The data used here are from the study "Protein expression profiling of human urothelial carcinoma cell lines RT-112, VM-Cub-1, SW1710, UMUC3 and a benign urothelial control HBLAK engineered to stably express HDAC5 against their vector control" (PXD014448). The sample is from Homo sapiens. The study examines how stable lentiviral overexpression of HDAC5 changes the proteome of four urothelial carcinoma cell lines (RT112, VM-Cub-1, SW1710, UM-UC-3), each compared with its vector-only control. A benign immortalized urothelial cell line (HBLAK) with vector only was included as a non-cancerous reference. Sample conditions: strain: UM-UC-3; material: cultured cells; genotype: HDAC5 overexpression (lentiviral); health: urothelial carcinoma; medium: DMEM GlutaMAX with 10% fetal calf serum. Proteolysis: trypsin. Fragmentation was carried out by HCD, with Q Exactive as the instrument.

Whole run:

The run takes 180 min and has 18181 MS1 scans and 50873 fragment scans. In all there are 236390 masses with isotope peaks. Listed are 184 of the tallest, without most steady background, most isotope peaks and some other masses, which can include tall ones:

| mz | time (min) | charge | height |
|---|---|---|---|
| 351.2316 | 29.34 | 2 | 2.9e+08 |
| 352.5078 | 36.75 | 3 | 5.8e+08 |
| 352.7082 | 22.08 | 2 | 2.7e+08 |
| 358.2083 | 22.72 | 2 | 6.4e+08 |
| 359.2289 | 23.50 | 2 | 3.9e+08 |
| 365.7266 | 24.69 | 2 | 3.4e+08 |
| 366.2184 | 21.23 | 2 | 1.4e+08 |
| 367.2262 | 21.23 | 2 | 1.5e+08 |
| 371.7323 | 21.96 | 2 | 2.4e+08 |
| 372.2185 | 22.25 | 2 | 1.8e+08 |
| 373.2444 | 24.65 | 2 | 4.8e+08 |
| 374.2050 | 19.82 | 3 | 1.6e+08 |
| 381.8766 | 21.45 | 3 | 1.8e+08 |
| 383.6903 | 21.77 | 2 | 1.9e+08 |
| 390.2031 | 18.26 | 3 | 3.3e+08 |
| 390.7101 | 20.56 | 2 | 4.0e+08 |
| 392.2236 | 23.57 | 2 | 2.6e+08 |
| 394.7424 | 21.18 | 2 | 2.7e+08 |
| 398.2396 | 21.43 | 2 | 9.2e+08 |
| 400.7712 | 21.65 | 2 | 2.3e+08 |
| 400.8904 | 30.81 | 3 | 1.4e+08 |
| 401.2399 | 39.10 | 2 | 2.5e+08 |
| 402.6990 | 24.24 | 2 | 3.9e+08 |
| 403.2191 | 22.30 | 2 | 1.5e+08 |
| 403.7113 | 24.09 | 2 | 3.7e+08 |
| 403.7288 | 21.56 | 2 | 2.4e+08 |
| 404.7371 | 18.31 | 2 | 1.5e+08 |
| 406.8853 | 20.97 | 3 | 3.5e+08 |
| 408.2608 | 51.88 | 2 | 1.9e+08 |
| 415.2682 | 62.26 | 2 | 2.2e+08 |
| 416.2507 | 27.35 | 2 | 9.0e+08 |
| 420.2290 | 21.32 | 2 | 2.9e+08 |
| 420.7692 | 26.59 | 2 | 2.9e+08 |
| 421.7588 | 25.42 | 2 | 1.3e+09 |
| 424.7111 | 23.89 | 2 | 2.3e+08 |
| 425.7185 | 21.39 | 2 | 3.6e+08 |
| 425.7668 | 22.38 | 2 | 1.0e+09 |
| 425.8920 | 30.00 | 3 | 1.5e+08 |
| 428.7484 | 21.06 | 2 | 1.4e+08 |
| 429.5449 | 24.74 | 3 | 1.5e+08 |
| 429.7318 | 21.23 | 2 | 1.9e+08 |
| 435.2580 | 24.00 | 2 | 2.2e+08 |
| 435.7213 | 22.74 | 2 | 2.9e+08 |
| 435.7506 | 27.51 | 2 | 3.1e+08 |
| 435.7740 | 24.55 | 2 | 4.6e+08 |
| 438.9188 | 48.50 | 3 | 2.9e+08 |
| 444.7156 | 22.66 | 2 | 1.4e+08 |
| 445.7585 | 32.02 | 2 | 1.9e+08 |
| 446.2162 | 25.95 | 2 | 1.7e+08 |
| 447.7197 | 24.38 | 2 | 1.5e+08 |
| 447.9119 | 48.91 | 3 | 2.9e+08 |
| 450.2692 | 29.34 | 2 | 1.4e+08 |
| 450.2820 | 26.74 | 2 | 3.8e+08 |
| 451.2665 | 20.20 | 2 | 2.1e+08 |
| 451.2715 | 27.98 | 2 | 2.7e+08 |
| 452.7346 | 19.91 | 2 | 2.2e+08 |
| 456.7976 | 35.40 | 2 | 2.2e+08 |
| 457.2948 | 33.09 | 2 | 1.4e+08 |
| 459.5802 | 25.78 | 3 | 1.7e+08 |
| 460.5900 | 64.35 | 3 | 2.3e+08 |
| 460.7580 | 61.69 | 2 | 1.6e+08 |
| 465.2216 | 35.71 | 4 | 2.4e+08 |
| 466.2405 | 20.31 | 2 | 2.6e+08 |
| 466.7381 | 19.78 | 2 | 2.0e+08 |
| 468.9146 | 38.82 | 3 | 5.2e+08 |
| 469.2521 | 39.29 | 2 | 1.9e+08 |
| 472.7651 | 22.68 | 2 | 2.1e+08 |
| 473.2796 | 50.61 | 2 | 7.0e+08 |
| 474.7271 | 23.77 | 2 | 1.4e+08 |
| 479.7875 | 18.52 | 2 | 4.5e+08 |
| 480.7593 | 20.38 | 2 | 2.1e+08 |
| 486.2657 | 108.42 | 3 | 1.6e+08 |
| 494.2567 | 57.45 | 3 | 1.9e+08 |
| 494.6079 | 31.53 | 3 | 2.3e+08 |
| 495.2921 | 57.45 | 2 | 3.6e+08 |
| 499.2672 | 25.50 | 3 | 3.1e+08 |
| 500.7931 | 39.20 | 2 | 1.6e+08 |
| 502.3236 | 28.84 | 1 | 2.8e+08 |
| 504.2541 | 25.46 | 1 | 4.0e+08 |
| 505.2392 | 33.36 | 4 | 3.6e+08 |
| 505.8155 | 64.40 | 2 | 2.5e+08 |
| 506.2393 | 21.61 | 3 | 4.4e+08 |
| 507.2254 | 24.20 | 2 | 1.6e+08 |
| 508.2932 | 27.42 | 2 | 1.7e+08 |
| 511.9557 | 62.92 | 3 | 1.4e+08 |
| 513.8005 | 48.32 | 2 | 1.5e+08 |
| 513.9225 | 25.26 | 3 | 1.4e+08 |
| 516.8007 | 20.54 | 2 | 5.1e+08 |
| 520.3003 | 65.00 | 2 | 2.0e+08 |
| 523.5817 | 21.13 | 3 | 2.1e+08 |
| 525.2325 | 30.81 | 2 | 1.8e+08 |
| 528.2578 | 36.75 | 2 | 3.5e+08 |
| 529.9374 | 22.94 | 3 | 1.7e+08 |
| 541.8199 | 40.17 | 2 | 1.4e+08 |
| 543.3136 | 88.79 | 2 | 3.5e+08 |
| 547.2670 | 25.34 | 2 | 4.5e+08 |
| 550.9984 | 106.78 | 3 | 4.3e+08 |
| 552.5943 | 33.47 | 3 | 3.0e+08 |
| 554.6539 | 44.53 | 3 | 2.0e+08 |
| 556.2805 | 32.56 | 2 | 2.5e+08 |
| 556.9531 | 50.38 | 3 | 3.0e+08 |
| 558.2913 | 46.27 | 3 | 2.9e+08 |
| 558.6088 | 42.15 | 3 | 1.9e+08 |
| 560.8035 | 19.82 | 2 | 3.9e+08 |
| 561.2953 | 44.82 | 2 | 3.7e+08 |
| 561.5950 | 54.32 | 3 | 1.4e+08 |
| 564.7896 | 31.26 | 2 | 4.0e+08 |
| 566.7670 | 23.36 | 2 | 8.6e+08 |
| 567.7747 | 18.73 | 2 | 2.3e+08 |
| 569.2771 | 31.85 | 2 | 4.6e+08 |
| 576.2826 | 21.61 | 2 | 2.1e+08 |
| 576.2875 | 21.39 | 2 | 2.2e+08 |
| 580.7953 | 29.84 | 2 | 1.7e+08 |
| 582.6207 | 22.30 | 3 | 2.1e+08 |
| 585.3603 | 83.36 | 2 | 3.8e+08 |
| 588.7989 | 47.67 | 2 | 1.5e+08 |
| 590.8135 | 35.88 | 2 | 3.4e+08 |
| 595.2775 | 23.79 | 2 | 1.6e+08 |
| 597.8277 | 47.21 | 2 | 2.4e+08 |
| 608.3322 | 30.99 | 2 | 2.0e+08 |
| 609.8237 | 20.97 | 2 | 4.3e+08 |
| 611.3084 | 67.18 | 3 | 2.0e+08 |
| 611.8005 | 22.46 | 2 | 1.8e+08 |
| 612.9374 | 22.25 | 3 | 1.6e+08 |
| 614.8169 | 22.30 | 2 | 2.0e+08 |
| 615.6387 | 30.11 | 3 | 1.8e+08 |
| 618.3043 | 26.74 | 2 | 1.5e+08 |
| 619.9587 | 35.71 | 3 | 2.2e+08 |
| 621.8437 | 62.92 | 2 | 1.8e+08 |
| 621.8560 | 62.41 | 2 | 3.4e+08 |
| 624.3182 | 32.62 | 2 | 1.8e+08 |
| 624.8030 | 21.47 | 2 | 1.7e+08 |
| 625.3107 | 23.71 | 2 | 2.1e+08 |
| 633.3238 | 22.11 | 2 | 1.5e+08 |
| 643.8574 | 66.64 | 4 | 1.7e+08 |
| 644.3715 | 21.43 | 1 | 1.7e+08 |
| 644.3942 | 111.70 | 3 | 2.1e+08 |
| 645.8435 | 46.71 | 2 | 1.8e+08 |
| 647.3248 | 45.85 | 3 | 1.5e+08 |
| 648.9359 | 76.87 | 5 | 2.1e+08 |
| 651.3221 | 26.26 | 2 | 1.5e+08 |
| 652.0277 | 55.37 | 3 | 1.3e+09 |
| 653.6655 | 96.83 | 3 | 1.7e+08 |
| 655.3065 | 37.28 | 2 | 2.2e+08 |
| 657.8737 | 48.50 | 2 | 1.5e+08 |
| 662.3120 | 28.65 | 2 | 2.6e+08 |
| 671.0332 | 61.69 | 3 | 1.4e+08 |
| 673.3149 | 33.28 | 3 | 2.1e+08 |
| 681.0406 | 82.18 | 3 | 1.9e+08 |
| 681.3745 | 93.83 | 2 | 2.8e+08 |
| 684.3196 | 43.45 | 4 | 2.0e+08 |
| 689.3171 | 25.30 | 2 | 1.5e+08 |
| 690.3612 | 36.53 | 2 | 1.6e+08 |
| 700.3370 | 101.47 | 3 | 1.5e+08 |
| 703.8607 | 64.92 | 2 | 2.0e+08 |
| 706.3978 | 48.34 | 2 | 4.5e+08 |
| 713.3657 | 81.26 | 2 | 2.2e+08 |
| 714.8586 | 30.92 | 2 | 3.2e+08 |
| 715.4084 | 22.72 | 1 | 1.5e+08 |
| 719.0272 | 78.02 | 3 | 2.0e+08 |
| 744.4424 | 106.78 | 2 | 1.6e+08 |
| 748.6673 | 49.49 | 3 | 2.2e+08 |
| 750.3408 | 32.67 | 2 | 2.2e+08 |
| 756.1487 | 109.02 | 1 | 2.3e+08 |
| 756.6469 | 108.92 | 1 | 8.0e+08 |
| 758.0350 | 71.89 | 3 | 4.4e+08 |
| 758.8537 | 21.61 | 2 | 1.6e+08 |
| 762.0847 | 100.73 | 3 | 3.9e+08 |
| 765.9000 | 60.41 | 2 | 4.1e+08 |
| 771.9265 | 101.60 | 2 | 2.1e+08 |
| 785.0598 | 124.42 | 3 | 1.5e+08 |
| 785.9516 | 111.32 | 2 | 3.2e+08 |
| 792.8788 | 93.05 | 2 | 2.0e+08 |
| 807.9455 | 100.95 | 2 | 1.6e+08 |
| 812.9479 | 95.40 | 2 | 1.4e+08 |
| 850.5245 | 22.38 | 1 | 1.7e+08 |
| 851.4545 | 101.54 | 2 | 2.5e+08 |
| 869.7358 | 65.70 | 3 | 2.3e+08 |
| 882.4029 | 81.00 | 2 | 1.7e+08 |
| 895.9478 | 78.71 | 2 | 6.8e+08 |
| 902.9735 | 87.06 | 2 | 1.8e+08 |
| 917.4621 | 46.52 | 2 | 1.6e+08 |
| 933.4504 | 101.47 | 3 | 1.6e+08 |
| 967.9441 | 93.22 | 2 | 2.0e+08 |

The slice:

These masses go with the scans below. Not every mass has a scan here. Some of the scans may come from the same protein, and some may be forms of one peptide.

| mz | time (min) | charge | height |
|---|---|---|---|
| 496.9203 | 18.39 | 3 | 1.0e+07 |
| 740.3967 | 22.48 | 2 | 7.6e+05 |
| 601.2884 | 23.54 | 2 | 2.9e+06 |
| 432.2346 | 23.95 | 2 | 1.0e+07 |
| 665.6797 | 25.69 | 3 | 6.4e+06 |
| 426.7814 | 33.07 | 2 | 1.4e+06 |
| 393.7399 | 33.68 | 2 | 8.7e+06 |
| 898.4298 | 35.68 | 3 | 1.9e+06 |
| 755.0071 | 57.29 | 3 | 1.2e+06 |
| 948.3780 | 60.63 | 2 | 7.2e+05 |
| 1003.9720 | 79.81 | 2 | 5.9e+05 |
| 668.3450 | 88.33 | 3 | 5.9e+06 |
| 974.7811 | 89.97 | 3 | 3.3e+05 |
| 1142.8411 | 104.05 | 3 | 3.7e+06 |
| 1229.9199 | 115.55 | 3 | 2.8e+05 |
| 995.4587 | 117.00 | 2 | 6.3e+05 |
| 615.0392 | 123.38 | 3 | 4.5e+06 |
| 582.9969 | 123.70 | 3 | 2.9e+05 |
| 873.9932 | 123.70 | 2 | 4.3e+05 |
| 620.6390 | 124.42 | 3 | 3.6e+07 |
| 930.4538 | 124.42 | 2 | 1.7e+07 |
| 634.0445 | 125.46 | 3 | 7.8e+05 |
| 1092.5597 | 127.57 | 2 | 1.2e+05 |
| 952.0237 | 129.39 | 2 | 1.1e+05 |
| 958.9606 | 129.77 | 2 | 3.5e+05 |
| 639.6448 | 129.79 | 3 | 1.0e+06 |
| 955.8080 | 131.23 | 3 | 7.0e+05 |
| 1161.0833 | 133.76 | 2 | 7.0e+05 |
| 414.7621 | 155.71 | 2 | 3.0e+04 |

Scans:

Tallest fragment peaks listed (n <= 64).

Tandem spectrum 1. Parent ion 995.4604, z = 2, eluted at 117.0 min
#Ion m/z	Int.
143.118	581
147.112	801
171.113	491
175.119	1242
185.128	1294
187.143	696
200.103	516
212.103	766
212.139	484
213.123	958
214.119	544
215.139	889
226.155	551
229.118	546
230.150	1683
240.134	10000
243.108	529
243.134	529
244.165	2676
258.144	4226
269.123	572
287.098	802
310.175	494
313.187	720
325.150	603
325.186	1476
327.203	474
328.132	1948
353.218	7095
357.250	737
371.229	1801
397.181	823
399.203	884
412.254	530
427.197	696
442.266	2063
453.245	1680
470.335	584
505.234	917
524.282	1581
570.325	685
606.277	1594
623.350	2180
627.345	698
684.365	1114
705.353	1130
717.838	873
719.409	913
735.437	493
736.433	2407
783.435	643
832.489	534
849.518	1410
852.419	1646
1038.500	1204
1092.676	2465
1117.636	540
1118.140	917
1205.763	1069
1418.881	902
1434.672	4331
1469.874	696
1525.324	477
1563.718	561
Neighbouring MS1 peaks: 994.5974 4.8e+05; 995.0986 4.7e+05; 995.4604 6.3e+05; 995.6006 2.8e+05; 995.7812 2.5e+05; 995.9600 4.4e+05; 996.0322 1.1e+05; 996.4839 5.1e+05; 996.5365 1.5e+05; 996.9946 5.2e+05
Peak labels:
* 1434.67 = y13+
* 328.13 = b3+
* 852.42 = y8+
* 606.28 = y6+
* 175.12 = y1+
* 1038.50 = y9+
* 705.35 = y7+
* 505.23 = y5+
* 399.20 = a4+
* 717.84 = y13++
* 427.20 = b4+
* 1563.72 = y14+
Proposed sequence: C[+39.9949]IAVEPGNQWFVTGSADR, probability 70%
Protein: Pleiotropic regulator 1 (PLRG1, O43660), if the peptide is right

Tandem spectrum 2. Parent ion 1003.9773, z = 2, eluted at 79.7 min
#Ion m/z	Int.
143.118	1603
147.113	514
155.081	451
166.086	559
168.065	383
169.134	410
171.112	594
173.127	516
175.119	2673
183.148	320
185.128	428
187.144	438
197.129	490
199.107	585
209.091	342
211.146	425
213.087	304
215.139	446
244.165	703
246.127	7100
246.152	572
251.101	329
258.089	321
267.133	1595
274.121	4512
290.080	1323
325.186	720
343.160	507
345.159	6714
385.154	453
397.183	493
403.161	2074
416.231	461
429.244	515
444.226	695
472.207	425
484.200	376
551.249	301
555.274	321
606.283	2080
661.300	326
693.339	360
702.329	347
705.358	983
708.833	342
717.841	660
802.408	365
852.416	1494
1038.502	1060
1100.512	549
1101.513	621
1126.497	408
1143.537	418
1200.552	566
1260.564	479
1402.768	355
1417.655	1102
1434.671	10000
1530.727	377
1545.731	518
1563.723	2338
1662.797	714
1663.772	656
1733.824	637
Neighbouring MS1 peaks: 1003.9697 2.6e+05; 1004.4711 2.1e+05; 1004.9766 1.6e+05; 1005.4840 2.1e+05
Peak labels:
* 1434.67 = y13+
* 246.13 = a2+
* 345.16 = b3+
* 274.12 = b2+
* 175.12 = y1+
* 1563.72 = y14+
* 606.28 = y6+
* 143.12 = AV-CO internal
* 852.42 = y8+
* 1417.66 = y13-NH3+
* 1038.50 = y9+
* 705.36 = y7+
* 1662.80 = y15+
* 444.23 = b4+
* 717.84 = y13++
* 1733.82 = y16+
* 171.11 = AV internal
* 397.18 = PGNQ internal
* 416.23 = a4+
* 155.08 = PG internal
* 185.13 = IA internal
* 708.83 = y13-H2O++
Proposed sequence: C[+57.0215]IAVEPGNQWFVTGSADR, probability 99%
Protein: Pleiotropic regulator 1 (PLRG1, O43660)

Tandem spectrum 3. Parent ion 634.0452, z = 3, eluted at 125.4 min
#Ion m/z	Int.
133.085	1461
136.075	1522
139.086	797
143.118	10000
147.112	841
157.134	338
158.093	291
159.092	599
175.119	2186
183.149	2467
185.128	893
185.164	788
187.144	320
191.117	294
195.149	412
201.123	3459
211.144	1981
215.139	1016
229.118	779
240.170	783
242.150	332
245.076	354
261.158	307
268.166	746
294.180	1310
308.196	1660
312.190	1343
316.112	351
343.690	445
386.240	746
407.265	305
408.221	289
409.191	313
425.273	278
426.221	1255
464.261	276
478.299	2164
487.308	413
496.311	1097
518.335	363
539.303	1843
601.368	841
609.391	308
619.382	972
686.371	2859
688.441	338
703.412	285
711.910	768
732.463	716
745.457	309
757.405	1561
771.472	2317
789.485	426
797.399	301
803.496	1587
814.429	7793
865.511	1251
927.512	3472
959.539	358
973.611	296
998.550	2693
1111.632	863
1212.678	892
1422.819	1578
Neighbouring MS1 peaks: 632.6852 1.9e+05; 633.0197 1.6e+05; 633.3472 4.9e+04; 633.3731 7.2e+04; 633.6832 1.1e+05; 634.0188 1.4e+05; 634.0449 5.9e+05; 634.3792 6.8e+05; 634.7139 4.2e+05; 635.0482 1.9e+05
Peak labels:
* 143.12 = a1+
* 814.43 = y7+
* 927.51 = y8+
* 686.37 = y5+
* 998.55 = y9+
* 183.15 = PL-CO internal
* 771.47 = b7-H2O+
* 175.12 = y1+
* 478.30 = b4+
* 211.14 = PL internal
* 539.30 = y4+
* 308.20 = PPL internal
* 1422.82 = y13+
* 757.41 = y6+
* 312.19 = PLT internal
* 294.18 = PLT-H2O internal
* 426.22 = y3+
* 865.51 = y16++
* 496.31 = PLTLA internal
* 215.14 = LT internal
* 619.38 = PPLPLT internal
* 185.13 = LA internal
* 1212.68 = y11+
* 1111.63 = y10+
* 240.17 = a2+
* 711.91 = y13++
* 268.17 = b2+
* 343.69 = y5++
* 789.49 = b7+
* 518.34 = PPLPL internal
* 157.13 = LA-CO internal
* 688.44 = b6+
* 242.15 = ALG internal
* 187.14 = LT-CO internal
* 409.19 = y3-NH3+
* 609.39 = PLTLAL internal
* 261.16 = FL internal
* 797.40 = y7-NH3+
* 973.61 = b9+
* 158.09 = y1-NH3+
* 425.27 = LPLT internal
* 464.26 = y8++
Proposed sequence: [+57.0215]-LPPLPLTLALGAFLNHR, probability 70%
Protein: Mitochondrial import receptor subunit TOM40 homolog (TOMM40, O96008), if the peptide is right

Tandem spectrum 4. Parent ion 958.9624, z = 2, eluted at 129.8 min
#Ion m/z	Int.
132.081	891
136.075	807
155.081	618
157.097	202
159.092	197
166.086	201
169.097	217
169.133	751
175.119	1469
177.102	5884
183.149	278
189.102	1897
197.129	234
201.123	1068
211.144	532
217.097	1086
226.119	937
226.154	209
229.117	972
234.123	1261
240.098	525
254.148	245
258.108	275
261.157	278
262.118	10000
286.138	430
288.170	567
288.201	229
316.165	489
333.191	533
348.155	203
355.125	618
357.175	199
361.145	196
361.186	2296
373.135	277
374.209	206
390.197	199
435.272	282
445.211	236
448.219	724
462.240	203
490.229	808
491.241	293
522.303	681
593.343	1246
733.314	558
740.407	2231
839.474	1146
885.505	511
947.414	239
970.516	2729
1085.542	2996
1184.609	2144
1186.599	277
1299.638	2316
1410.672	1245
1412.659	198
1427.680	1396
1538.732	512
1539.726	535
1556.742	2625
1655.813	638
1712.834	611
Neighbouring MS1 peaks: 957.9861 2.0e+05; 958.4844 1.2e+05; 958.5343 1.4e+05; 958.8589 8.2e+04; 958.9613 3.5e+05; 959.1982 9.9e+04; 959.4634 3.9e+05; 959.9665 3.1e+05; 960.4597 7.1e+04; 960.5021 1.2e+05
Peak labels:
* 262.12 = b2+
* 177.10 = a1+
* 1085.54 = y9+
* 970.52 = y8+
* 1556.74 = y13+
* 1299.64 = y11+
* 361.19 = b3+
* 740.41 = y6+
* 1184.61 = y10+
* 175.12 = y1+
* 234.12 = a2+
* 593.34 = y5+
* 1410.67 = y12-NH3+
* 839.47 = y7+
* 201.12 = VE-CO internal
* 229.12 = VE internal
* 490.23 = b4+
* 522.30 = y4+
* 1655.81 = y14+
* 355.13 = EQD-H2O internal
* 1712.83 = y15+
* 733.31 = b6+
* 1539.73 = y13-NH3+
* 333.19 = a3+
* 240.10 = EQ-H2O internal
* 1538.73 = y13-H2O+
* 286.14 = GVE internal
* 435.27 = y3+
* 261.16 = FI internal
* 373.14 = EQD internal
* 258.11 = EQ internal
* 947.41 = b8+
* 445.21 = VDMV internal
* 288.20 = y2+
* 157.10 = GV internal
* 357.18 = VEQ internal
Proposed sequence: [+57.0215]-FGVEQDVDMVFASFIR, probability 90%
Protein: Pyruvate kinase PKM (PKM, P14618)

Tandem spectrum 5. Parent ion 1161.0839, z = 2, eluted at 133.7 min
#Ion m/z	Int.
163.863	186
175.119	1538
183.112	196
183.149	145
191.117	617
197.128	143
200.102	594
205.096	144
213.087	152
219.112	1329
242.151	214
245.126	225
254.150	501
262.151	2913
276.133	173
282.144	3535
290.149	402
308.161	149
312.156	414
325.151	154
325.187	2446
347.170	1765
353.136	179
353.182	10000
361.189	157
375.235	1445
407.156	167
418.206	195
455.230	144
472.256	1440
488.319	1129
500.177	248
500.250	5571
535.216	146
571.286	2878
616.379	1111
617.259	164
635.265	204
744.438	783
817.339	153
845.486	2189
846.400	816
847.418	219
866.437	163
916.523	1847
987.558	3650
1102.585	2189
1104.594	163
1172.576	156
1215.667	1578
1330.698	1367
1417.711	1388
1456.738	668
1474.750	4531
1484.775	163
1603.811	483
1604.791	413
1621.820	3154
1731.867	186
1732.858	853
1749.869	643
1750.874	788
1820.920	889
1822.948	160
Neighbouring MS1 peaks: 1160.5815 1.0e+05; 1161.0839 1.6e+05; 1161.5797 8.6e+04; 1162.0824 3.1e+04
Peak labels: none made
Proposed sequence: no peptide assigned

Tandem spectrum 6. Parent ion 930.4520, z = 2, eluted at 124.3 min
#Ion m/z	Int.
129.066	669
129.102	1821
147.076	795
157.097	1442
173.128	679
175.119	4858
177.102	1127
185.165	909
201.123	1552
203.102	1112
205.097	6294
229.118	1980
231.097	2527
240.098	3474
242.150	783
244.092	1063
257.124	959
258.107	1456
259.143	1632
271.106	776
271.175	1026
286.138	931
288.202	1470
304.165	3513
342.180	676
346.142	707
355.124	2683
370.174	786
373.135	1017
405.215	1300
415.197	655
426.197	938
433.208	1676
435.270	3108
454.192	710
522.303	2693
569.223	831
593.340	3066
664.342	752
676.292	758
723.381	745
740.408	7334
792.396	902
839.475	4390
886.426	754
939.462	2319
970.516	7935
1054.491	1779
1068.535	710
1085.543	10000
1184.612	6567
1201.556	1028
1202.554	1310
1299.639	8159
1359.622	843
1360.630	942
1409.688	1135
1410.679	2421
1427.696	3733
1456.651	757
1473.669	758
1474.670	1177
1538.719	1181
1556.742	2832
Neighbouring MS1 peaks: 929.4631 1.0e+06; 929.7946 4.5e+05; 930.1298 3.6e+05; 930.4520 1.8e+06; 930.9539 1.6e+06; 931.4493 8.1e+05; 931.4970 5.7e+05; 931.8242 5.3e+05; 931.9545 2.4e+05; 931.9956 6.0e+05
Compared with scan 4, this peptide measures about 57.02 Da lighter. Recurring here: scan 4's y5+, y6+, y7+, y8+, y9+, y10+, y11+ and y13+. Shifted by that mass: that scan's b2+ to 205.10, b3+ to 304.17, b4+ to 433.21, b6+ to 676.29.
Peak labels:
* 1085.54 = y9+
* 1299.64 = y11+
* 970.52 = y8+
* 740.41 = y6+
* 1184.61 = y10+
* 205.10 = b2+
* 175.12 = y1+
* 839.48 = y7+
* 1427.70 = y12+
* 304.17 = b3+
* 240.10 = EQ-H2O internal
* 435.27 = y3+
* 593.34 = y5+
* 1556.74 = y13+
* 522.30 = y4+
* 355.12 = EQD-H2O internal
* 1410.68 = y12-NH3+
* 229.12 = VE internal
* 129.10 = GV-CO internal
* 433.21 = b4+
* 201.12 = VE-CO internal
* 288.20 = y2+
* 258.11 = EQ internal
* 157.10 = GV internal
* 405.22 = a4+
* 1538.72 = y13-H2O+
* 1409.69 = y12-H2O+
* 177.10 = a2+
* 244.09 = QD internal
* 271.18 = y2-NH3+
* 373.14 = EQD internal
* 286.14 = GVE internal
* 676.29 = b6+
* 723.38 = y6-NH3+
* 346.14 = VDM internal
* 415.20 = b4-H2O+
Proposed sequence: FGVEQDVDMVFASFIR, probability 99%
Protein: Pyruvate kinase PKM (PKM, P14618)

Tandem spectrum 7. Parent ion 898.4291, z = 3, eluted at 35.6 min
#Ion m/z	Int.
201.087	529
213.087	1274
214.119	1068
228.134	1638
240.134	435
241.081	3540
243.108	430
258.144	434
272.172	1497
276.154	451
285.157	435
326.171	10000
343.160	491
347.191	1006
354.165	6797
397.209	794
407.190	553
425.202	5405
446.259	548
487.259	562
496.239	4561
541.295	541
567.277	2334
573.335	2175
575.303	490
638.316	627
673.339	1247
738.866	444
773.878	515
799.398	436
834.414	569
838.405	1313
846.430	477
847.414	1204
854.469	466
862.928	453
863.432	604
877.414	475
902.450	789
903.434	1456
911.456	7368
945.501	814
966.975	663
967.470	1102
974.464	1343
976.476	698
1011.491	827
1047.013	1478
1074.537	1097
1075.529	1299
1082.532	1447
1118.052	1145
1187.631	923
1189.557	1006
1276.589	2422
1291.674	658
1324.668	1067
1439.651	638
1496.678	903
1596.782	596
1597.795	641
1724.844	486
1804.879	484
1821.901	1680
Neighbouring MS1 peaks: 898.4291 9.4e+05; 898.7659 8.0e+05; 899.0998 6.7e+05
Peak labels:
* 1276.59 = y11+
* 272.17 = y2+
* 974.46 = b9+
* 1074.54 = y9+
* 1189.56 = y10+
* 343.16 = b4+
* 877.41 = b8+
* 258.14 = a3+
Proposed sequence: PSTGSRYQPLASTASDNDFVTPEPR, probability 75%

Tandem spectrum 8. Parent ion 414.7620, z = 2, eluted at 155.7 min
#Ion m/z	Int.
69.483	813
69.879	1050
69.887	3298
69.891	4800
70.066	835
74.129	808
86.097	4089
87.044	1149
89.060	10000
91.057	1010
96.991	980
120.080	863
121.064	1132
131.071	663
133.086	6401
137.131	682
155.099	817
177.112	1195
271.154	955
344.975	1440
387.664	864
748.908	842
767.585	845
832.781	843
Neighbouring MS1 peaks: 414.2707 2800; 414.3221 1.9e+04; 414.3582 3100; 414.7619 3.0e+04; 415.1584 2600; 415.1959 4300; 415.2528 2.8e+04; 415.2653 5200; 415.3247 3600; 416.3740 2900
Peak labels:
* 86.10 = Imm-L/I
* 271.15 = b2+
Proposed sequence: NRAALRK, probability 60%
Protein: Zinc finger protein 42 homolog (ZFP42, Q96MM3), if the peptide is right

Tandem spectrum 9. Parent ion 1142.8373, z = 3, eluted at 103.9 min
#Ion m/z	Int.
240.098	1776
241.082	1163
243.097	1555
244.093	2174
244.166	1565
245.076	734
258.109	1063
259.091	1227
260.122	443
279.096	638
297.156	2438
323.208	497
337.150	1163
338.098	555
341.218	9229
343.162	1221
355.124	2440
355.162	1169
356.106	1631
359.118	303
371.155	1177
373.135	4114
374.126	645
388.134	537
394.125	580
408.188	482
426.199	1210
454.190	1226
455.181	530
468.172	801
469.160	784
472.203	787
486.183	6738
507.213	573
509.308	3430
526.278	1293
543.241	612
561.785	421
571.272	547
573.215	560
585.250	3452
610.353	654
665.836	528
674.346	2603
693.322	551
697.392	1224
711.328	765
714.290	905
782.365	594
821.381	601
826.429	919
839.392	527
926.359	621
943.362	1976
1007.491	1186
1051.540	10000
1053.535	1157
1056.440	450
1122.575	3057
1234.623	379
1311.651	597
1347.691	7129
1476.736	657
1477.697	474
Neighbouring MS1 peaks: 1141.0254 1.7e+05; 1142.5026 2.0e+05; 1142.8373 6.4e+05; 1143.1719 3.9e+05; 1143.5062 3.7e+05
Peak labels: none made
Proposed sequence: no confident match

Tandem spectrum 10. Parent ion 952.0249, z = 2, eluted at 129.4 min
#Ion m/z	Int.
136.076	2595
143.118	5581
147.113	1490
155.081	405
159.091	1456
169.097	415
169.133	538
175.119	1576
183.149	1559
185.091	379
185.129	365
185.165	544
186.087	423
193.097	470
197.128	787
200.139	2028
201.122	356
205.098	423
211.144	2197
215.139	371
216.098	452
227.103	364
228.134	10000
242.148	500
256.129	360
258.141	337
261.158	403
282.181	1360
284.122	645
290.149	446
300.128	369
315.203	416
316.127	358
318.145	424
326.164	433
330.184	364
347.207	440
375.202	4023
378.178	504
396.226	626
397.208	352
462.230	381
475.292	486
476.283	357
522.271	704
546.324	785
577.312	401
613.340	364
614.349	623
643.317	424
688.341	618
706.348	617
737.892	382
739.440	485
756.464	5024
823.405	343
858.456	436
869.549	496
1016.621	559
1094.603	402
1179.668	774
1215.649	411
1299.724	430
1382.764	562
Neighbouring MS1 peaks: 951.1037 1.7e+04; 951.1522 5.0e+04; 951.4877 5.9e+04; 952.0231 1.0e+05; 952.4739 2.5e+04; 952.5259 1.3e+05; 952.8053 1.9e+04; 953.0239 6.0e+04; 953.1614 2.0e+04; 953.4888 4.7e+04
Peak labels:
* 228.13 = b2+
* 143.12 = a1+
* 756.46 = y7+
* 375.20 = b3+
* 136.08 = Imm-Y
* 211.14 = LP internal
* 200.14 = a2+
* 183.15 = LP-CO internal
* 147.11 = y1+
* 282.18 = PLA internal
* 197.13 = TL-H2O internal
* 546.32 = y5+
* 1179.67 = y10+
* 522.27 = b4+
* 396.23 = PLAN internal
* 706.35 = b6-H2O+
* 1016.62 = y9+
* 869.55 = y8+
* 475.29 = y4+
* 739.44 = y7-NH3+
* 216.10 = NT internal
* 347.21 = a3+
* 858.46 = y15-NH3++
* 186.09 = AN internal
* 205.10 = GF internal
* 261.16 = FL internal
* 215.14 = TL internal
* 185.13 = LA internal
Proposed sequence: [+57.0215]-LGFFTTYFLPLANTLK, probability 75%
Protein: RRP12-like protein (RRP12, Q5JTH9), if the peptide is right

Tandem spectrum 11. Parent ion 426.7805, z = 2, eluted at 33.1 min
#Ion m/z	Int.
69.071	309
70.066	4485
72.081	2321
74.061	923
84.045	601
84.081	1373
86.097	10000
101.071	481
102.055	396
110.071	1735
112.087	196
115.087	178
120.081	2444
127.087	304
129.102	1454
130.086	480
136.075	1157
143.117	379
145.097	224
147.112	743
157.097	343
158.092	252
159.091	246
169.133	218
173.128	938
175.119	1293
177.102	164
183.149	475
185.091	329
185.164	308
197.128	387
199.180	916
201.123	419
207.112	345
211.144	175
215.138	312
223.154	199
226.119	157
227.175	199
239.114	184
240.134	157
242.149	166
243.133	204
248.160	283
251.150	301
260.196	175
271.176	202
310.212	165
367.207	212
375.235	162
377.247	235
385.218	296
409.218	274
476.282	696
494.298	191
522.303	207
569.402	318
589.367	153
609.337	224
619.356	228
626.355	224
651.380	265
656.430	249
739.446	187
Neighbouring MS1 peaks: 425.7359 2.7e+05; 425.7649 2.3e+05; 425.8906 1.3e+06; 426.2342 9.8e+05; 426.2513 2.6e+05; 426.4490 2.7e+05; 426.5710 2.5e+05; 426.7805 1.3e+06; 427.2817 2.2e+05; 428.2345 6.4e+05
Peak labels:
* 86.10 = Imm-L/I
* 70.07 = Imm-P
* 72.08 = Imm-V
* 129.10 = y1-H2O+
* 84.08 = Imm-K-NH3
* 199.18 = LI-CO internal
* 147.11 = y1+
* 130.09 = y1-NH3+
* 197.13 = b2+
* 157.10 = PS-CO internal
* 185.09 = PS internal
* 569.40 = y5+
* 656.43 = y6+
* 377.25 = y7++
* 169.13 = a2+
* 227.18 = LI internal
* 494.30 = PSPVL internal
* 260.20 = y2+
* 310.21 = PVL internal
Proposed sequence: VPSPVLIK, probability 98%
Protein: RRP12-like protein (RRP12, Q5JTH9)

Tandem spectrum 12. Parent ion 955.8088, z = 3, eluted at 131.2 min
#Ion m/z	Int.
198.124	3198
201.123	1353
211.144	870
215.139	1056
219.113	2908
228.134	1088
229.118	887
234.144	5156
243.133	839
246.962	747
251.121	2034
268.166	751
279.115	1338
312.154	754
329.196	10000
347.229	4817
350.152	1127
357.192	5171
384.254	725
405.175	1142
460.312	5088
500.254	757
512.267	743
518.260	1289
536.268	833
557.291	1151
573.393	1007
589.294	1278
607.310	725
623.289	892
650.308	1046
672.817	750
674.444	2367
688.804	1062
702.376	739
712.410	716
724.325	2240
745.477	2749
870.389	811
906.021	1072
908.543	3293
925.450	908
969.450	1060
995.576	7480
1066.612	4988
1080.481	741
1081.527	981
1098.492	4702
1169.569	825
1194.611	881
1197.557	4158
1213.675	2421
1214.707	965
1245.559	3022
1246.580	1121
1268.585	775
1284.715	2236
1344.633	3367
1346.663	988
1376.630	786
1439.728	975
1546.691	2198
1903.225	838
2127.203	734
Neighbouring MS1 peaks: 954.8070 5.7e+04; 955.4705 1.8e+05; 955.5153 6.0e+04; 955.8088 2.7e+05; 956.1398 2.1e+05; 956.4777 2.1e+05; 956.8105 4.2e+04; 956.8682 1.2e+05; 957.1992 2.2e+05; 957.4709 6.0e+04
Peak labels:
* 995.58 = y9+
* 234.14 = y2+
* 460.31 = y4+
* 1066.61 = y10+
* 347.23 = y3+
* 908.54 = y8+
* 745.48 = y7+
* 1213.68 = y11+
* 674.44 = y6+
* 1284.72 = y12+
* 350.15 = FMA internal
* 573.39 = y5+
* 229.12 = a2+
Proposed sequence: [+42.0106]-VDLTQVM[+15.9949]DDEVFMAFASYATIILSK, probability 50%; [+42.0106]-VDLTQVMDDEVFM[+15.9949]AFASYATIILSK, probability 35%
Protein: Microsomal glutathione S-transferase 1 (MGST1, P10620)

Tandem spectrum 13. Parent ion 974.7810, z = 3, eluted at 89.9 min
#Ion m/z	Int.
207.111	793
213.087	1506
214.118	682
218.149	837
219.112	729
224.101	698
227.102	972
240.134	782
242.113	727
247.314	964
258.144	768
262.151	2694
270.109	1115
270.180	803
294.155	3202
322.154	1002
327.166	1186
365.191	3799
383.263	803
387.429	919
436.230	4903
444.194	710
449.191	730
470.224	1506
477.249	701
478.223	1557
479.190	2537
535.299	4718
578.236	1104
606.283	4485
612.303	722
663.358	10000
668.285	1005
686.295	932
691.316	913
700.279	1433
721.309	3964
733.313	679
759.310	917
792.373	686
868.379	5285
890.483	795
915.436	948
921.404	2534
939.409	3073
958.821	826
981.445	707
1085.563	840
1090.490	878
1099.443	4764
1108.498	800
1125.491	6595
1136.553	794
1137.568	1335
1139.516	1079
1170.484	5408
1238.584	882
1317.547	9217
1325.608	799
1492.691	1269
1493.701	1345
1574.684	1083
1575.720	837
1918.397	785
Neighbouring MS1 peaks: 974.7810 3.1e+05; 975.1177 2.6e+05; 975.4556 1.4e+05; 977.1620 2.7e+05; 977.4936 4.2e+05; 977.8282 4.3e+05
Peak labels:
* 663.36 = b6+
* 1317.55 = y11+
* 1170.48 = y10+
* 868.38 = y7+
* 436.23 = b4+
* 1099.44 = y9+
* 535.30 = b5+
* 606.28 = y5+
* 721.31 = y6+
* 365.19 = b3+
* 294.16 = b2+
* 939.41 = y8+
* 262.15 = y2+
* 921.40 = y8-H2O+
* 478.22 = y4+
* 470.22 = PGSLD internal
* 1493.70 = b15+ isotope
* 1492.69 = b15+
* 1574.68 = y14+
* 240.13 = GSL-H2O internal
* 258.14 = GSL internal
* 219.11 = FA internal
* 242.11 = PGS internal
* 224.10 = PGS-H2O internal
Proposed sequence: [+57.0215]-VHAAVQPGSLDSESGIFAC[+57.0215]AFDQSESR, probability 70%
Protein: Pleiotropic regulator 1 (PLRG1, O43660), if the peptide is right

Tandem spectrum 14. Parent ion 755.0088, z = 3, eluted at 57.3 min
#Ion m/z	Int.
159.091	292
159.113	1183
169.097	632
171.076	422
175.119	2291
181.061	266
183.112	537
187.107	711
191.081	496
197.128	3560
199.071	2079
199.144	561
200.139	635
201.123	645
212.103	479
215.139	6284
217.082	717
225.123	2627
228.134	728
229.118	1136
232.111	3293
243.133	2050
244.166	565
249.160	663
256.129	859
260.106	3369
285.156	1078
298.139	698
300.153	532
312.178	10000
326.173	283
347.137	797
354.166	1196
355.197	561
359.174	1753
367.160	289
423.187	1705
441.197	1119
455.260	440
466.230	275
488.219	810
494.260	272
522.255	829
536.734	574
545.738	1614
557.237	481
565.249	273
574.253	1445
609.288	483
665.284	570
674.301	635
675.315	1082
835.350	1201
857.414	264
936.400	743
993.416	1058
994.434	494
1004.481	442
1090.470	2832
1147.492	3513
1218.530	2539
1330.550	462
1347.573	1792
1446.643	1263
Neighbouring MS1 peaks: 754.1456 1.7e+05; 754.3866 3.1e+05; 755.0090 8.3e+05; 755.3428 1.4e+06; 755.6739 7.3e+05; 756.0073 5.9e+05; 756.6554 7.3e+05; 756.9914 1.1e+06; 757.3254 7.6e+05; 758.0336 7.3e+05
Peak labels:
* 312.18 = y2+
* 215.14 = a2+
* 1147.49 = y10+
* 260.11 = VC[+57.0215] internal
* 232.11 = VC[+57.0215]-CO internal
* 1090.47 = y9+
* 225.12 = b2-H2O+
* 1218.53 = y11+
* 175.12 = y1+
* 199.07 = ES-H2O internal
* 243.13 = b2+
* 1347.57 = y12+
* 359.17 = VC[+57.0215]V internal
* 545.74 = y9++
* 574.25 = y10++
* 1446.64 = y13+
* 835.35 = y6+
* 354.17 = b3-H2O+
* 159.11 = SV-CO internal
* 229.12 = VE internal
* 441.20 = b4-H2O+
* 675.32 = y5+
* 993.42 = y8+
* 256.13 = PGT internal
* 488.22 = C[+57.0215]VVE internal
* 347.14 = SVC[+57.0215] internal
* 936.40 = y7+
* 217.08 = ES internal
* 187.11 = SV internal
* 201.12 = VE-CO internal
* 674.30 = y18+++
* 169.10 = SV-H2O internal
* 536.73 = y9-H2O++
* 665.28 = y12-H2O++
* 199.14 = VV internal
* 300.15 = VEA internal
* 212.10 = GPG internal
* 1330.55 = y12-NH3+
* 565.25 = y10-H2O++
Proposed sequence: ELESVC[+57.0215]VVEAGPGTC[+57.0215]TFDHR, probability 99%
Protein: 2',5'-phosphodiesterase 12 (PDE12, Q6L8Q7)

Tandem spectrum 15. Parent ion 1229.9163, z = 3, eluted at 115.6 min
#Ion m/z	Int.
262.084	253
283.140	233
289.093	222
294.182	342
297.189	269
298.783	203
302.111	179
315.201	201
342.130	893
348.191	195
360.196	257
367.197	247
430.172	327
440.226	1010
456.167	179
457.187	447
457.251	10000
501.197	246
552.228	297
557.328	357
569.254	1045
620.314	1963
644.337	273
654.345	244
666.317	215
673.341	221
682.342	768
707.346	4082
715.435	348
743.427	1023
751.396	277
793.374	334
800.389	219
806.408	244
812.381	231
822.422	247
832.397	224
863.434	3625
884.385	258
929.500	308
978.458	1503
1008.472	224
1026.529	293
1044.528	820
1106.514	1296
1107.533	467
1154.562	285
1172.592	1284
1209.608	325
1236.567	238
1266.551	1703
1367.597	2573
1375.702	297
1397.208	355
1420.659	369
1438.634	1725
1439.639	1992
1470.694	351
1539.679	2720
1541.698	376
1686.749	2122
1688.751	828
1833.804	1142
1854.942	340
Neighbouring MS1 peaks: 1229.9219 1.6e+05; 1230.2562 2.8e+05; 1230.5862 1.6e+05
Peak labels:
* 457.25 = y4+
* 707.35 = y6+
* 863.43 = y8+
* 1539.68 = y14+
* 1367.60 = y12+
* 1686.75 = y15+
* 1439.64 = y13+ isotope
* 620.31 = y5+
* 1438.63 = y13+
* 1266.55 = y11+
* 978.46 = y9+
* 1106.51 = y10+
* 1172.59 = b10+
* 1833.80 = y16+
* 569.25 = PEDLN internal
* 743.43 = b7+
* 440.23 = y4-NH3+
* 342.13 = PED internal
* 1044.53 = b9+
* 682.34 = PEDLNL internal
* 557.33 = b5+
* 715.44 = a7+
* 430.17 = WDQ internal
* 929.50 = b8+
* 1026.53 = b9-H2O+
* 297.19 = b3-H2O+
* 360.20 = y3+
* 262.08 = TC[+57.0215] internal
* 806.41 = y7+
* 283.14 = PGQ internal
* 289.09 = C[+57.0215]Q internal
* 315.20 = b3+
* 302.11 = WD internal
Proposed sequence: SKVELSVWDQPEDLNLFFTATC[+57.0215]QDGVSYPGQR at M+1, probability 70%; SKVELSVWDQPEDLN[+0.9840]LFFTATC[+57.0215]QDGVSYPGQR, probability 30%
Protein: Integrin beta-5 (ITGB5, P18084)

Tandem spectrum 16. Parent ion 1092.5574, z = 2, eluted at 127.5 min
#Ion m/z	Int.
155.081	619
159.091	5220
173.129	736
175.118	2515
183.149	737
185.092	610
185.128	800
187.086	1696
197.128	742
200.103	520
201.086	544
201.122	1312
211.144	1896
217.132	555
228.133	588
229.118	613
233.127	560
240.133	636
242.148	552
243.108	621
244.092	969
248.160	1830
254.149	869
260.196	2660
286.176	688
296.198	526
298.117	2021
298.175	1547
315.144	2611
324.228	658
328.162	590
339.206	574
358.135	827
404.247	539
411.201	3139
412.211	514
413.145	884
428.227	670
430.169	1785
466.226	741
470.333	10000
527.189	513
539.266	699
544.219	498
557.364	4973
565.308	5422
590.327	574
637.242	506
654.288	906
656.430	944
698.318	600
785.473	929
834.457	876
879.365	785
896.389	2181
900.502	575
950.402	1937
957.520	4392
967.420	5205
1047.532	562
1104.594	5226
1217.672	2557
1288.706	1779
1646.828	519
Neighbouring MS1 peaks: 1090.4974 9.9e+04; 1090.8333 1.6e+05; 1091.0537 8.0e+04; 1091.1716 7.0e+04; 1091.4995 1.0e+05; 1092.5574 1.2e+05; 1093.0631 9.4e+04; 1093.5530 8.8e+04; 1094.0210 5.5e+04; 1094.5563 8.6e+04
Peak labels:
* 470.33 = y4+
* 1104.59 = y10+
* 159.09 = Imm-W
* 967.42 = b8+
* 557.36 = y5+
* 957.52 = y9+
* 411.20 = b3+
* 260.20 = y2+
* 315.14 = WQ internal
* 1217.67 = y11+
* 896.39 = b7+
* 950.40 = b8-NH3+
* 211.14 = PL internal
* 430.17 = WQD internal
* 1288.71 = y12+
* 298.18 = SPL internal
* 201.12 = EV-CO internal
* 244.09 = QD internal
* 656.43 = y6+
* 785.47 = y7+
* 654.29 = b5+
* 358.14 = QDN internal
* 185.13 = AL internal
* 879.37 = b7-NH3+
* 197.13 = a2+
* 183.15 = PL-CO internal
* 539.27 = b4+
* 428.23 = IWQ internal
* 324.23 = PLL internal
* 243.11 = NQ internal
* 229.12 = EV internal
* 185.09 = SP internal
* 900.50 = y8+
* 200.10 = QA internal
Proposed sequence: [-17.0265]-QIWQDNQALFGDEVSPLLK, probability 98%
Protein: Negative elongation factor B (NELFB, Q8WX92)

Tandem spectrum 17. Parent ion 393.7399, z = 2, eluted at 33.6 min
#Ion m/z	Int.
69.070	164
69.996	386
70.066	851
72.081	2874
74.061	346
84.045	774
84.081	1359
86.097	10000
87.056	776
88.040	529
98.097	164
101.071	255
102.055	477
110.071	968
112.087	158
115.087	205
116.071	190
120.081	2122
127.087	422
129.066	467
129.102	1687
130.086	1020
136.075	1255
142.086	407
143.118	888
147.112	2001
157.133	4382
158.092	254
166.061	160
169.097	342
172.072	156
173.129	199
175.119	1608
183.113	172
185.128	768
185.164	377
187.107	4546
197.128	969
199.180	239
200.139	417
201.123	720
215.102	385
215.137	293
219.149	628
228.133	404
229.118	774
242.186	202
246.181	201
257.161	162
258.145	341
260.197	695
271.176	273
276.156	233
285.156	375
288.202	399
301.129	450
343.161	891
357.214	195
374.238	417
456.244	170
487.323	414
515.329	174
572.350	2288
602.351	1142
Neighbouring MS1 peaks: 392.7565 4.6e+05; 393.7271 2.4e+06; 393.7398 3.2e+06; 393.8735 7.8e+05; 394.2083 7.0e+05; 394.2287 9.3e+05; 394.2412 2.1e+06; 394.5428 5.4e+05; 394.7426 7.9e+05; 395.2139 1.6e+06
Peak labels:
* 86.10 = Imm-L/I
* 157.13 = a2+
* 147.11 = y1+
* 129.10 = y1-H2O+
* 84.08 = Imm-K-NH3
* 602.35 = y5+
* 130.09 = y1-NH3+
* 343.16 = DLN internal
* 87.06 = Imm-N
* 185.13 = b2+
* 260.20 = y2+
* 88.04 = Imm-D
* 374.24 = y3+
* 487.32 = y4+
* 242.19 = y2-H2O+
* 357.21 = y3-NH3+
* 456.24 = LDLN internal
Proposed sequence: ALDLNLK, probability 85%; ALDINIK, probability 15%
Protein: Cytochrome b-c1 complex subunit 7 (UQCRB, P14927) (or a close relative)

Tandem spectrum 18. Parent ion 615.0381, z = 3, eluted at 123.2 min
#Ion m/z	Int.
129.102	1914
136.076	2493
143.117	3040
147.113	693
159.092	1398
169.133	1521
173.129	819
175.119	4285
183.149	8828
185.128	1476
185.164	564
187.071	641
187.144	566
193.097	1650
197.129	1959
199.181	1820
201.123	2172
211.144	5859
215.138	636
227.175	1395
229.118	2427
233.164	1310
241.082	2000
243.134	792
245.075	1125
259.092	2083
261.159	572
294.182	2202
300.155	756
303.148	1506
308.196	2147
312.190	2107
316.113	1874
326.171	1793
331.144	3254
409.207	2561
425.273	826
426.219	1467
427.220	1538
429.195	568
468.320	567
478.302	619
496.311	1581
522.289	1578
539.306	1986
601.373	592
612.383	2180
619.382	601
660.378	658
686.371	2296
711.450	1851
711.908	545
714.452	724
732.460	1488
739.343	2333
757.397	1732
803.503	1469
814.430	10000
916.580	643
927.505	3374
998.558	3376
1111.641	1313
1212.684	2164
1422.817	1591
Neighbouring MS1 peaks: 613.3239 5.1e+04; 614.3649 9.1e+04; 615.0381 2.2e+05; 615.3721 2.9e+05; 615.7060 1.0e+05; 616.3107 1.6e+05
Peak labels:
* 814.43 = y7+
* 183.15 = a2+
* 211.14 = b2+
* 175.12 = y1+
* 998.56 = y9+
* 927.51 = y8+
* 686.37 = y5+
* 294.18 = PLT-H2O internal
* 1212.68 = y11+
* 308.20 = b3+
* 312.19 = PLT internal
* 539.31 = y4+
* 197.13 = LT-H2O internal
* 757.40 = y6+
* 1422.82 = y13+
* 496.31 = PLTLA internal
* 732.46 = b7+
* 185.13 = LA internal
* 426.22 = y3+
* 1111.64 = y10+
* 233.16 = FL-CO internal
* 425.27 = LPLT internal
* 714.45 = b7-H2O+
* 916.58 = b9+
* 215.14 = LT internal
* 619.38 = PPLPLT internal
* 261.16 = FL internal
* 187.14 = LT-CO internal
* 711.91 = y13++
Proposed sequence: LPPLPLTLALGAFLNHR, probability 99%
Protein: Mitochondrial import receptor subunit TOM40 homolog (TOMM40, O96008)

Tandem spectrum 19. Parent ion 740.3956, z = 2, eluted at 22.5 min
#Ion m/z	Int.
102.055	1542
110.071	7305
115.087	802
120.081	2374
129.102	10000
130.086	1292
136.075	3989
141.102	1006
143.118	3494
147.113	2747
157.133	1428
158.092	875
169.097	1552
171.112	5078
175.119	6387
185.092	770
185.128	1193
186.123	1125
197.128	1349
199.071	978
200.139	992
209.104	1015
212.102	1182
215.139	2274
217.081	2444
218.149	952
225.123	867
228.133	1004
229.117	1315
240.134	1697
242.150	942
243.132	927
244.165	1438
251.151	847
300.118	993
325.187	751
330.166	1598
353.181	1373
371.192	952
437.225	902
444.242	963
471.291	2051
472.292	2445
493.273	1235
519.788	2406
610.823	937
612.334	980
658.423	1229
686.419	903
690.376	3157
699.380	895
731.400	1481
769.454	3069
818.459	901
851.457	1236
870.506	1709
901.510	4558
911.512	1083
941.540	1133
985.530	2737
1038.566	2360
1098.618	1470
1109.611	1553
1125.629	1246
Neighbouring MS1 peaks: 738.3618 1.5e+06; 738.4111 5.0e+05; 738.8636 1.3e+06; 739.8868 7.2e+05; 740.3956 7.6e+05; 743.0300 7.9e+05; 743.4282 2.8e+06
Peak labels:
* 110.07 = Imm-H
* 175.12 = y1+
* 901.51 = y8+
* 519.79 = y9++
* 1038.57 = y9+
* 215.14 = a2+
* 1109.61 = y10+
* 102.06 = a1+
* 731.40 = parent-H2O++
* 353.18 = b3-H2O+
* 658.42 = y5+
* 371.19 = b3+
* 610.82 = y11-NH3++
* 243.13 = b2+
* 158.09 = y1-NH3+
* 225.12 = b2-H2O+
Proposed sequence: ELQAHGADELLKR, probability 99%
Protein: Actin-related protein 2/3 complex subunit 2 (ARPC2, O15144)

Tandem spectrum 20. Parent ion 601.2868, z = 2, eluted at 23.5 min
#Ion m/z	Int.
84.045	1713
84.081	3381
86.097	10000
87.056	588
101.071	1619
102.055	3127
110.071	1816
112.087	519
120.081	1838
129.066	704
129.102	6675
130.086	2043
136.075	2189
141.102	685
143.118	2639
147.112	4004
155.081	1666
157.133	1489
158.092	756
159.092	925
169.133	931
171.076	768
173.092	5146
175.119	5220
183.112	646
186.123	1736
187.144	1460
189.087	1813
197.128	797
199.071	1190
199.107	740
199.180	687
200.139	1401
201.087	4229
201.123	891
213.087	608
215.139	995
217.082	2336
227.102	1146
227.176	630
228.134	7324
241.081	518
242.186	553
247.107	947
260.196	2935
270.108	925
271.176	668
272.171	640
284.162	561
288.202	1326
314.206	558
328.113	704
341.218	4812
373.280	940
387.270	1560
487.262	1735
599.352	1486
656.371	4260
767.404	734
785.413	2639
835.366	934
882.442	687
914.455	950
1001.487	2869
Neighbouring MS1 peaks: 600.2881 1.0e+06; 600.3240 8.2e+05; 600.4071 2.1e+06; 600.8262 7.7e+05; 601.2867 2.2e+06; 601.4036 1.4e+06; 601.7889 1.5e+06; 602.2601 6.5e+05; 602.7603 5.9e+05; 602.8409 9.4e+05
Peak labels:
* 86.10 = Imm-L/I
* 175.12 = y1+
* 173.09 = a2+
* 656.37 = y6+
* 201.09 = b2+
* 102.06 = Imm-E
* 1001.49 = y9+
* 785.41 = y7+
* 84.05 = Imm-E-H2O
* 387.27 = y3+
* 599.35 = y5+
* 288.20 = y2+
* 914.46 = y8+
* 270.11 = b3-H2O+
* 158.09 = y1-NH3+
* 767.40 = y7-H2O+
* 271.18 = y2-NH3+
* 112.09 = Imm-R-NH3
Proposed sequence: AESEEGPDVLR, probability 99%
Protein: Protein transport protein Sec23B (SEC23B, Q15437)

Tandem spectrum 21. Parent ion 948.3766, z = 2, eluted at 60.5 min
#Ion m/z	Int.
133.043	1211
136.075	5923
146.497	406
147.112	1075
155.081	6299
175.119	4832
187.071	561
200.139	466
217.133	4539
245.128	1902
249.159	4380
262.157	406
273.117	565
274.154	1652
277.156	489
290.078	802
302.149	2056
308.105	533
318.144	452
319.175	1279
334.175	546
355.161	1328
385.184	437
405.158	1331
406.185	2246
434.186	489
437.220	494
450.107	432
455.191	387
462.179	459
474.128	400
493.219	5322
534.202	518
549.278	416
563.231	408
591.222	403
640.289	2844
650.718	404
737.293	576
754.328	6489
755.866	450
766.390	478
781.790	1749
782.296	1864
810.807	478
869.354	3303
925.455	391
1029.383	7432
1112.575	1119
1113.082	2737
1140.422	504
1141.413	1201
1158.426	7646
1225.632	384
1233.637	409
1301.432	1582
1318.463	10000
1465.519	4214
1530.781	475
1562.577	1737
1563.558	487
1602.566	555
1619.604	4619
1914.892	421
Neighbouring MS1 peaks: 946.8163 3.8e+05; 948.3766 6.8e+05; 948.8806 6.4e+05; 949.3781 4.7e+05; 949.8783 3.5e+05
Peak labels:
* 1318.46 = y10+
* 1158.43 = y9+
* 1029.38 = y8+
* 754.33 = y6+
* 155.08 = GP internal
* 136.08 = Imm-Y
* 493.22 = y4+
* 175.12 = y1+
* 1619.60 = y13+
* 217.13 = PF-CO internal
* 249.16 = a2+
* 1465.52 = y11+
* 869.35 = y7+
* 640.29 = y5+
* 406.19 = y3+
* 302.15 = GPF internal
* 245.13 = PF internal
* 782.30 = y12++ isotope
* 781.79 = y12++
* 1562.58 = y12+
* 1301.43 = y10-NH3+
* 405.16 = PFC[+57.0215] internal
* 133.04 = Imm-C(cam)
* 290.08 = C[+57.0215]E internal
* 1602.57 = y13-NH3+
* 334.18 = b3+
* 308.11 = FC[+57.0215] internal
* 534.20 = PFC[+57.0215]E internal
* 1140.42 = y9-H2O+
* 277.16 = b2+
* 462.18 = GPFC[+57.0215] internal
* 318.14 = YGP internal
* 450.11 = C[+57.0215]EC[+57.0215] internal
Proposed sequence: IYGPFC[+57.0215]EC[+57.0215]DNFSC[+57.0215]AR, probability 99%
Protein: Integrin beta-5 (ITGB5, P18084)

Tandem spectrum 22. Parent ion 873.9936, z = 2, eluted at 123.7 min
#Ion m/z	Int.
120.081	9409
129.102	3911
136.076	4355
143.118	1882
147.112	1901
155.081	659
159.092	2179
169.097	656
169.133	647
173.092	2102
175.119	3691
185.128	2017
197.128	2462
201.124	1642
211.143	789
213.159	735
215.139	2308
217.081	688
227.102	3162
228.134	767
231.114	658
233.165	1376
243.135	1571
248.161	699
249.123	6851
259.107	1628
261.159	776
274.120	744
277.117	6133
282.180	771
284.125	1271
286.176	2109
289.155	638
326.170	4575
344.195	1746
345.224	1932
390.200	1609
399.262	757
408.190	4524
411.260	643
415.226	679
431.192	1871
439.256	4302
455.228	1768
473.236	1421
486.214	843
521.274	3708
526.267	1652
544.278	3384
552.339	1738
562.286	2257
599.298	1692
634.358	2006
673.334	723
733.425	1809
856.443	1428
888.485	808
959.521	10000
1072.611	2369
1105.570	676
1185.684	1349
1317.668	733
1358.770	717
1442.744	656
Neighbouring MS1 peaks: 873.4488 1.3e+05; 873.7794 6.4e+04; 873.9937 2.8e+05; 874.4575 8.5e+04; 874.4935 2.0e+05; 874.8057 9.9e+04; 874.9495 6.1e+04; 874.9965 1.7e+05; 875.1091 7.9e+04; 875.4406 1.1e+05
Peak labels:
* 959.52 = y8+
* 120.08 = Imm-F
* 249.12 = a2+
* 277.12 = b2+
* 326.17 = PEV internal
* 408.19 = y3+
* 439.26 = IPEV internal
* 129.10 = y1-H2O+
* 521.27 = y4+
* 544.28 = b5-H2O+
* 227.10 = PE internal
* 197.13 = IT-H2O internal
* 1072.61 = y9+
* 215.14 = IT internal
* 562.29 = b5+
* 286.18 = ITA internal
* 173.09 = TA internal
* 185.13 = AL internal
* 634.36 = y5+
* 147.11 = y1+
* 733.43 = y6+
* 552.34 = PEVIL internal
* 259.11 = b2-H2O+
* 390.20 = b3+
* 473.24 = b4-H2O+
* 233.17 = FI-CO internal
* 1185.68 = y10+
* 211.14 = IP internal
* 261.16 = FI internal
* 399.26 = ITAL internal
* 274.12 = LC[+57.0215] internal
* 213.16 = VI internal
* 248.16 = y2+
* 155.08 = TA-H2O internal
Proposed sequence: EFITALIPEVILC[+57.0215]TK, probability 99%
Protein: RRP12-like protein (RRP12, Q5JTH9)

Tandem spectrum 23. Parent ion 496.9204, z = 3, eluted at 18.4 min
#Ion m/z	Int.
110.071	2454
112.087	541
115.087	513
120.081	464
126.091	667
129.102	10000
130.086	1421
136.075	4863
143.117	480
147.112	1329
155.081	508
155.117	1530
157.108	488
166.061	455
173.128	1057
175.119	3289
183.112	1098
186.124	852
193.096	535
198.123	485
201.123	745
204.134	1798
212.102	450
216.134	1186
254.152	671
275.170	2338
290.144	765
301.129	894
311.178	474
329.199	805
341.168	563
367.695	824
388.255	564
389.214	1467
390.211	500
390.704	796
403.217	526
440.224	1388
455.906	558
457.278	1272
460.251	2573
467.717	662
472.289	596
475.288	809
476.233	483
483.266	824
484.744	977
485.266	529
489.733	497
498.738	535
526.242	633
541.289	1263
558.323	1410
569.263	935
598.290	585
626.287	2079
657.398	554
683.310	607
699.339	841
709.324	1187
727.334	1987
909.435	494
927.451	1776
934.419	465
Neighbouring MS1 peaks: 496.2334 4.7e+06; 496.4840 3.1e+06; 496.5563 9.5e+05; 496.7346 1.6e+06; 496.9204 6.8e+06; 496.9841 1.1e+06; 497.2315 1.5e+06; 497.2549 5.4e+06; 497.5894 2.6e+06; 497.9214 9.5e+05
Peak labels: none made
Proposed sequence: no confident match

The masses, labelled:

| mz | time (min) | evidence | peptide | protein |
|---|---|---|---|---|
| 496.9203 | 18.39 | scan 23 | unlabelled | - |
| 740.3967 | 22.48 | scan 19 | ELQAHGADELLKR | ARPC2 |
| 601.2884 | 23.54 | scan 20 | AESEEGPDVLR | SEC23B |
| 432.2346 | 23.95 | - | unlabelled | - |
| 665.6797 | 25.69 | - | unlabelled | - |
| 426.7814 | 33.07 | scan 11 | VPSPVLIK | RRP12 |
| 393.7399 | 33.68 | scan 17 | ALDLNLK | UQCRB (or a close relative) |
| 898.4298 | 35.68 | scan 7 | PSTGSRYQPLASTASDNDFVTPEPR (uncertain) | - |
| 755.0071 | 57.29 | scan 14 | ELESVC[+57.0215]VVEAGPGTC[+57.0215]TFDHR | PDE12 |
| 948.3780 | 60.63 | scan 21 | IYGPFC[+57.0215]EC[+57.0215]DNFSC[+57.0215]AR | ITGB5 |
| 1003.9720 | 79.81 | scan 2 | C[+57.0215]IAVEPGNQWFVTGSADR | PLRG1 |
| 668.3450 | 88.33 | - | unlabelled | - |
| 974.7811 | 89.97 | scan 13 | [+57.0215]-VHAAVQPGSLDSESGIFAC[+57.0215]AFDQSESR (uncertain) | PLRG1, if the peptide is right |
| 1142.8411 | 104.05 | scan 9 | unlabelled | - |
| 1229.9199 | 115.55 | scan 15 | SKVELSVWDQPEDLNLFFTATC[+57.0215]QDGVSYPGQR at M+1 (uncertain) | ITGB5 |
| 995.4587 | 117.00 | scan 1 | C[+39.9949]IAVEPGNQWFVTGSADR (uncertain) | PLRG1, if the peptide is right |
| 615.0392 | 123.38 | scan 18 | LPPLPLTLALGAFLNHR | TOMM40 |
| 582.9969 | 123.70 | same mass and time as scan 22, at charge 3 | EFITALIPEVILC[+57.0215]TK | RRP12 |
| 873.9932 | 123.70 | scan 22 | EFITALIPEVILC[+57.0215]TK | RRP12 |
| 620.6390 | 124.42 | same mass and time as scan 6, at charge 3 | FGVEQDVDMVFASFIR | PKM |
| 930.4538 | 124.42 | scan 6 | FGVEQDVDMVFASFIR | PKM |
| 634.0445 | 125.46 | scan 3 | [+57.0215]-LPPLPLTLALGAFLNHR (uncertain) | TOMM40, if the peptide is right |
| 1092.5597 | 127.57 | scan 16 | [-17.0265]-QIWQDNQALFGDEVSPLLK | NELFB |
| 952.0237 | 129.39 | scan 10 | [+57.0215]-LGFFTTYFLPLANTLK (uncertain) | RRP12, if the peptide is right |
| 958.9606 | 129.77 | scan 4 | [+57.0215]-FGVEQDVDMVFASFIR | PKM |
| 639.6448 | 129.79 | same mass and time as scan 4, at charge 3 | [+57.0215]-FGVEQDVDMVFASFIR | PKM |
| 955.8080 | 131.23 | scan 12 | [+42.0106]-VDLTQVM[+15.9949]DDEVFMAFASYATIILSK (site uncertain) | MGST1 |
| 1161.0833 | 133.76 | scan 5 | unlabelled | - |
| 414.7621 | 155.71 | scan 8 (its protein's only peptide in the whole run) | NRAALRK (uncertain) | ZFP42, if the peptide is right (rests on one peptide) |

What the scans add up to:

- Scans 11 and 22: 2 peptides of RRP12-like protein (RRP12, Q5JTH9). These scans cover residues 178-185 and 853-867 of its 1297 residues. Scan 10 may belong here too.
- Scans 15 and 21: 2 peptides of Integrin beta-5 (ITGB5, P18084). These scans cover residues 380-411 and 543-557 of its 799 residues.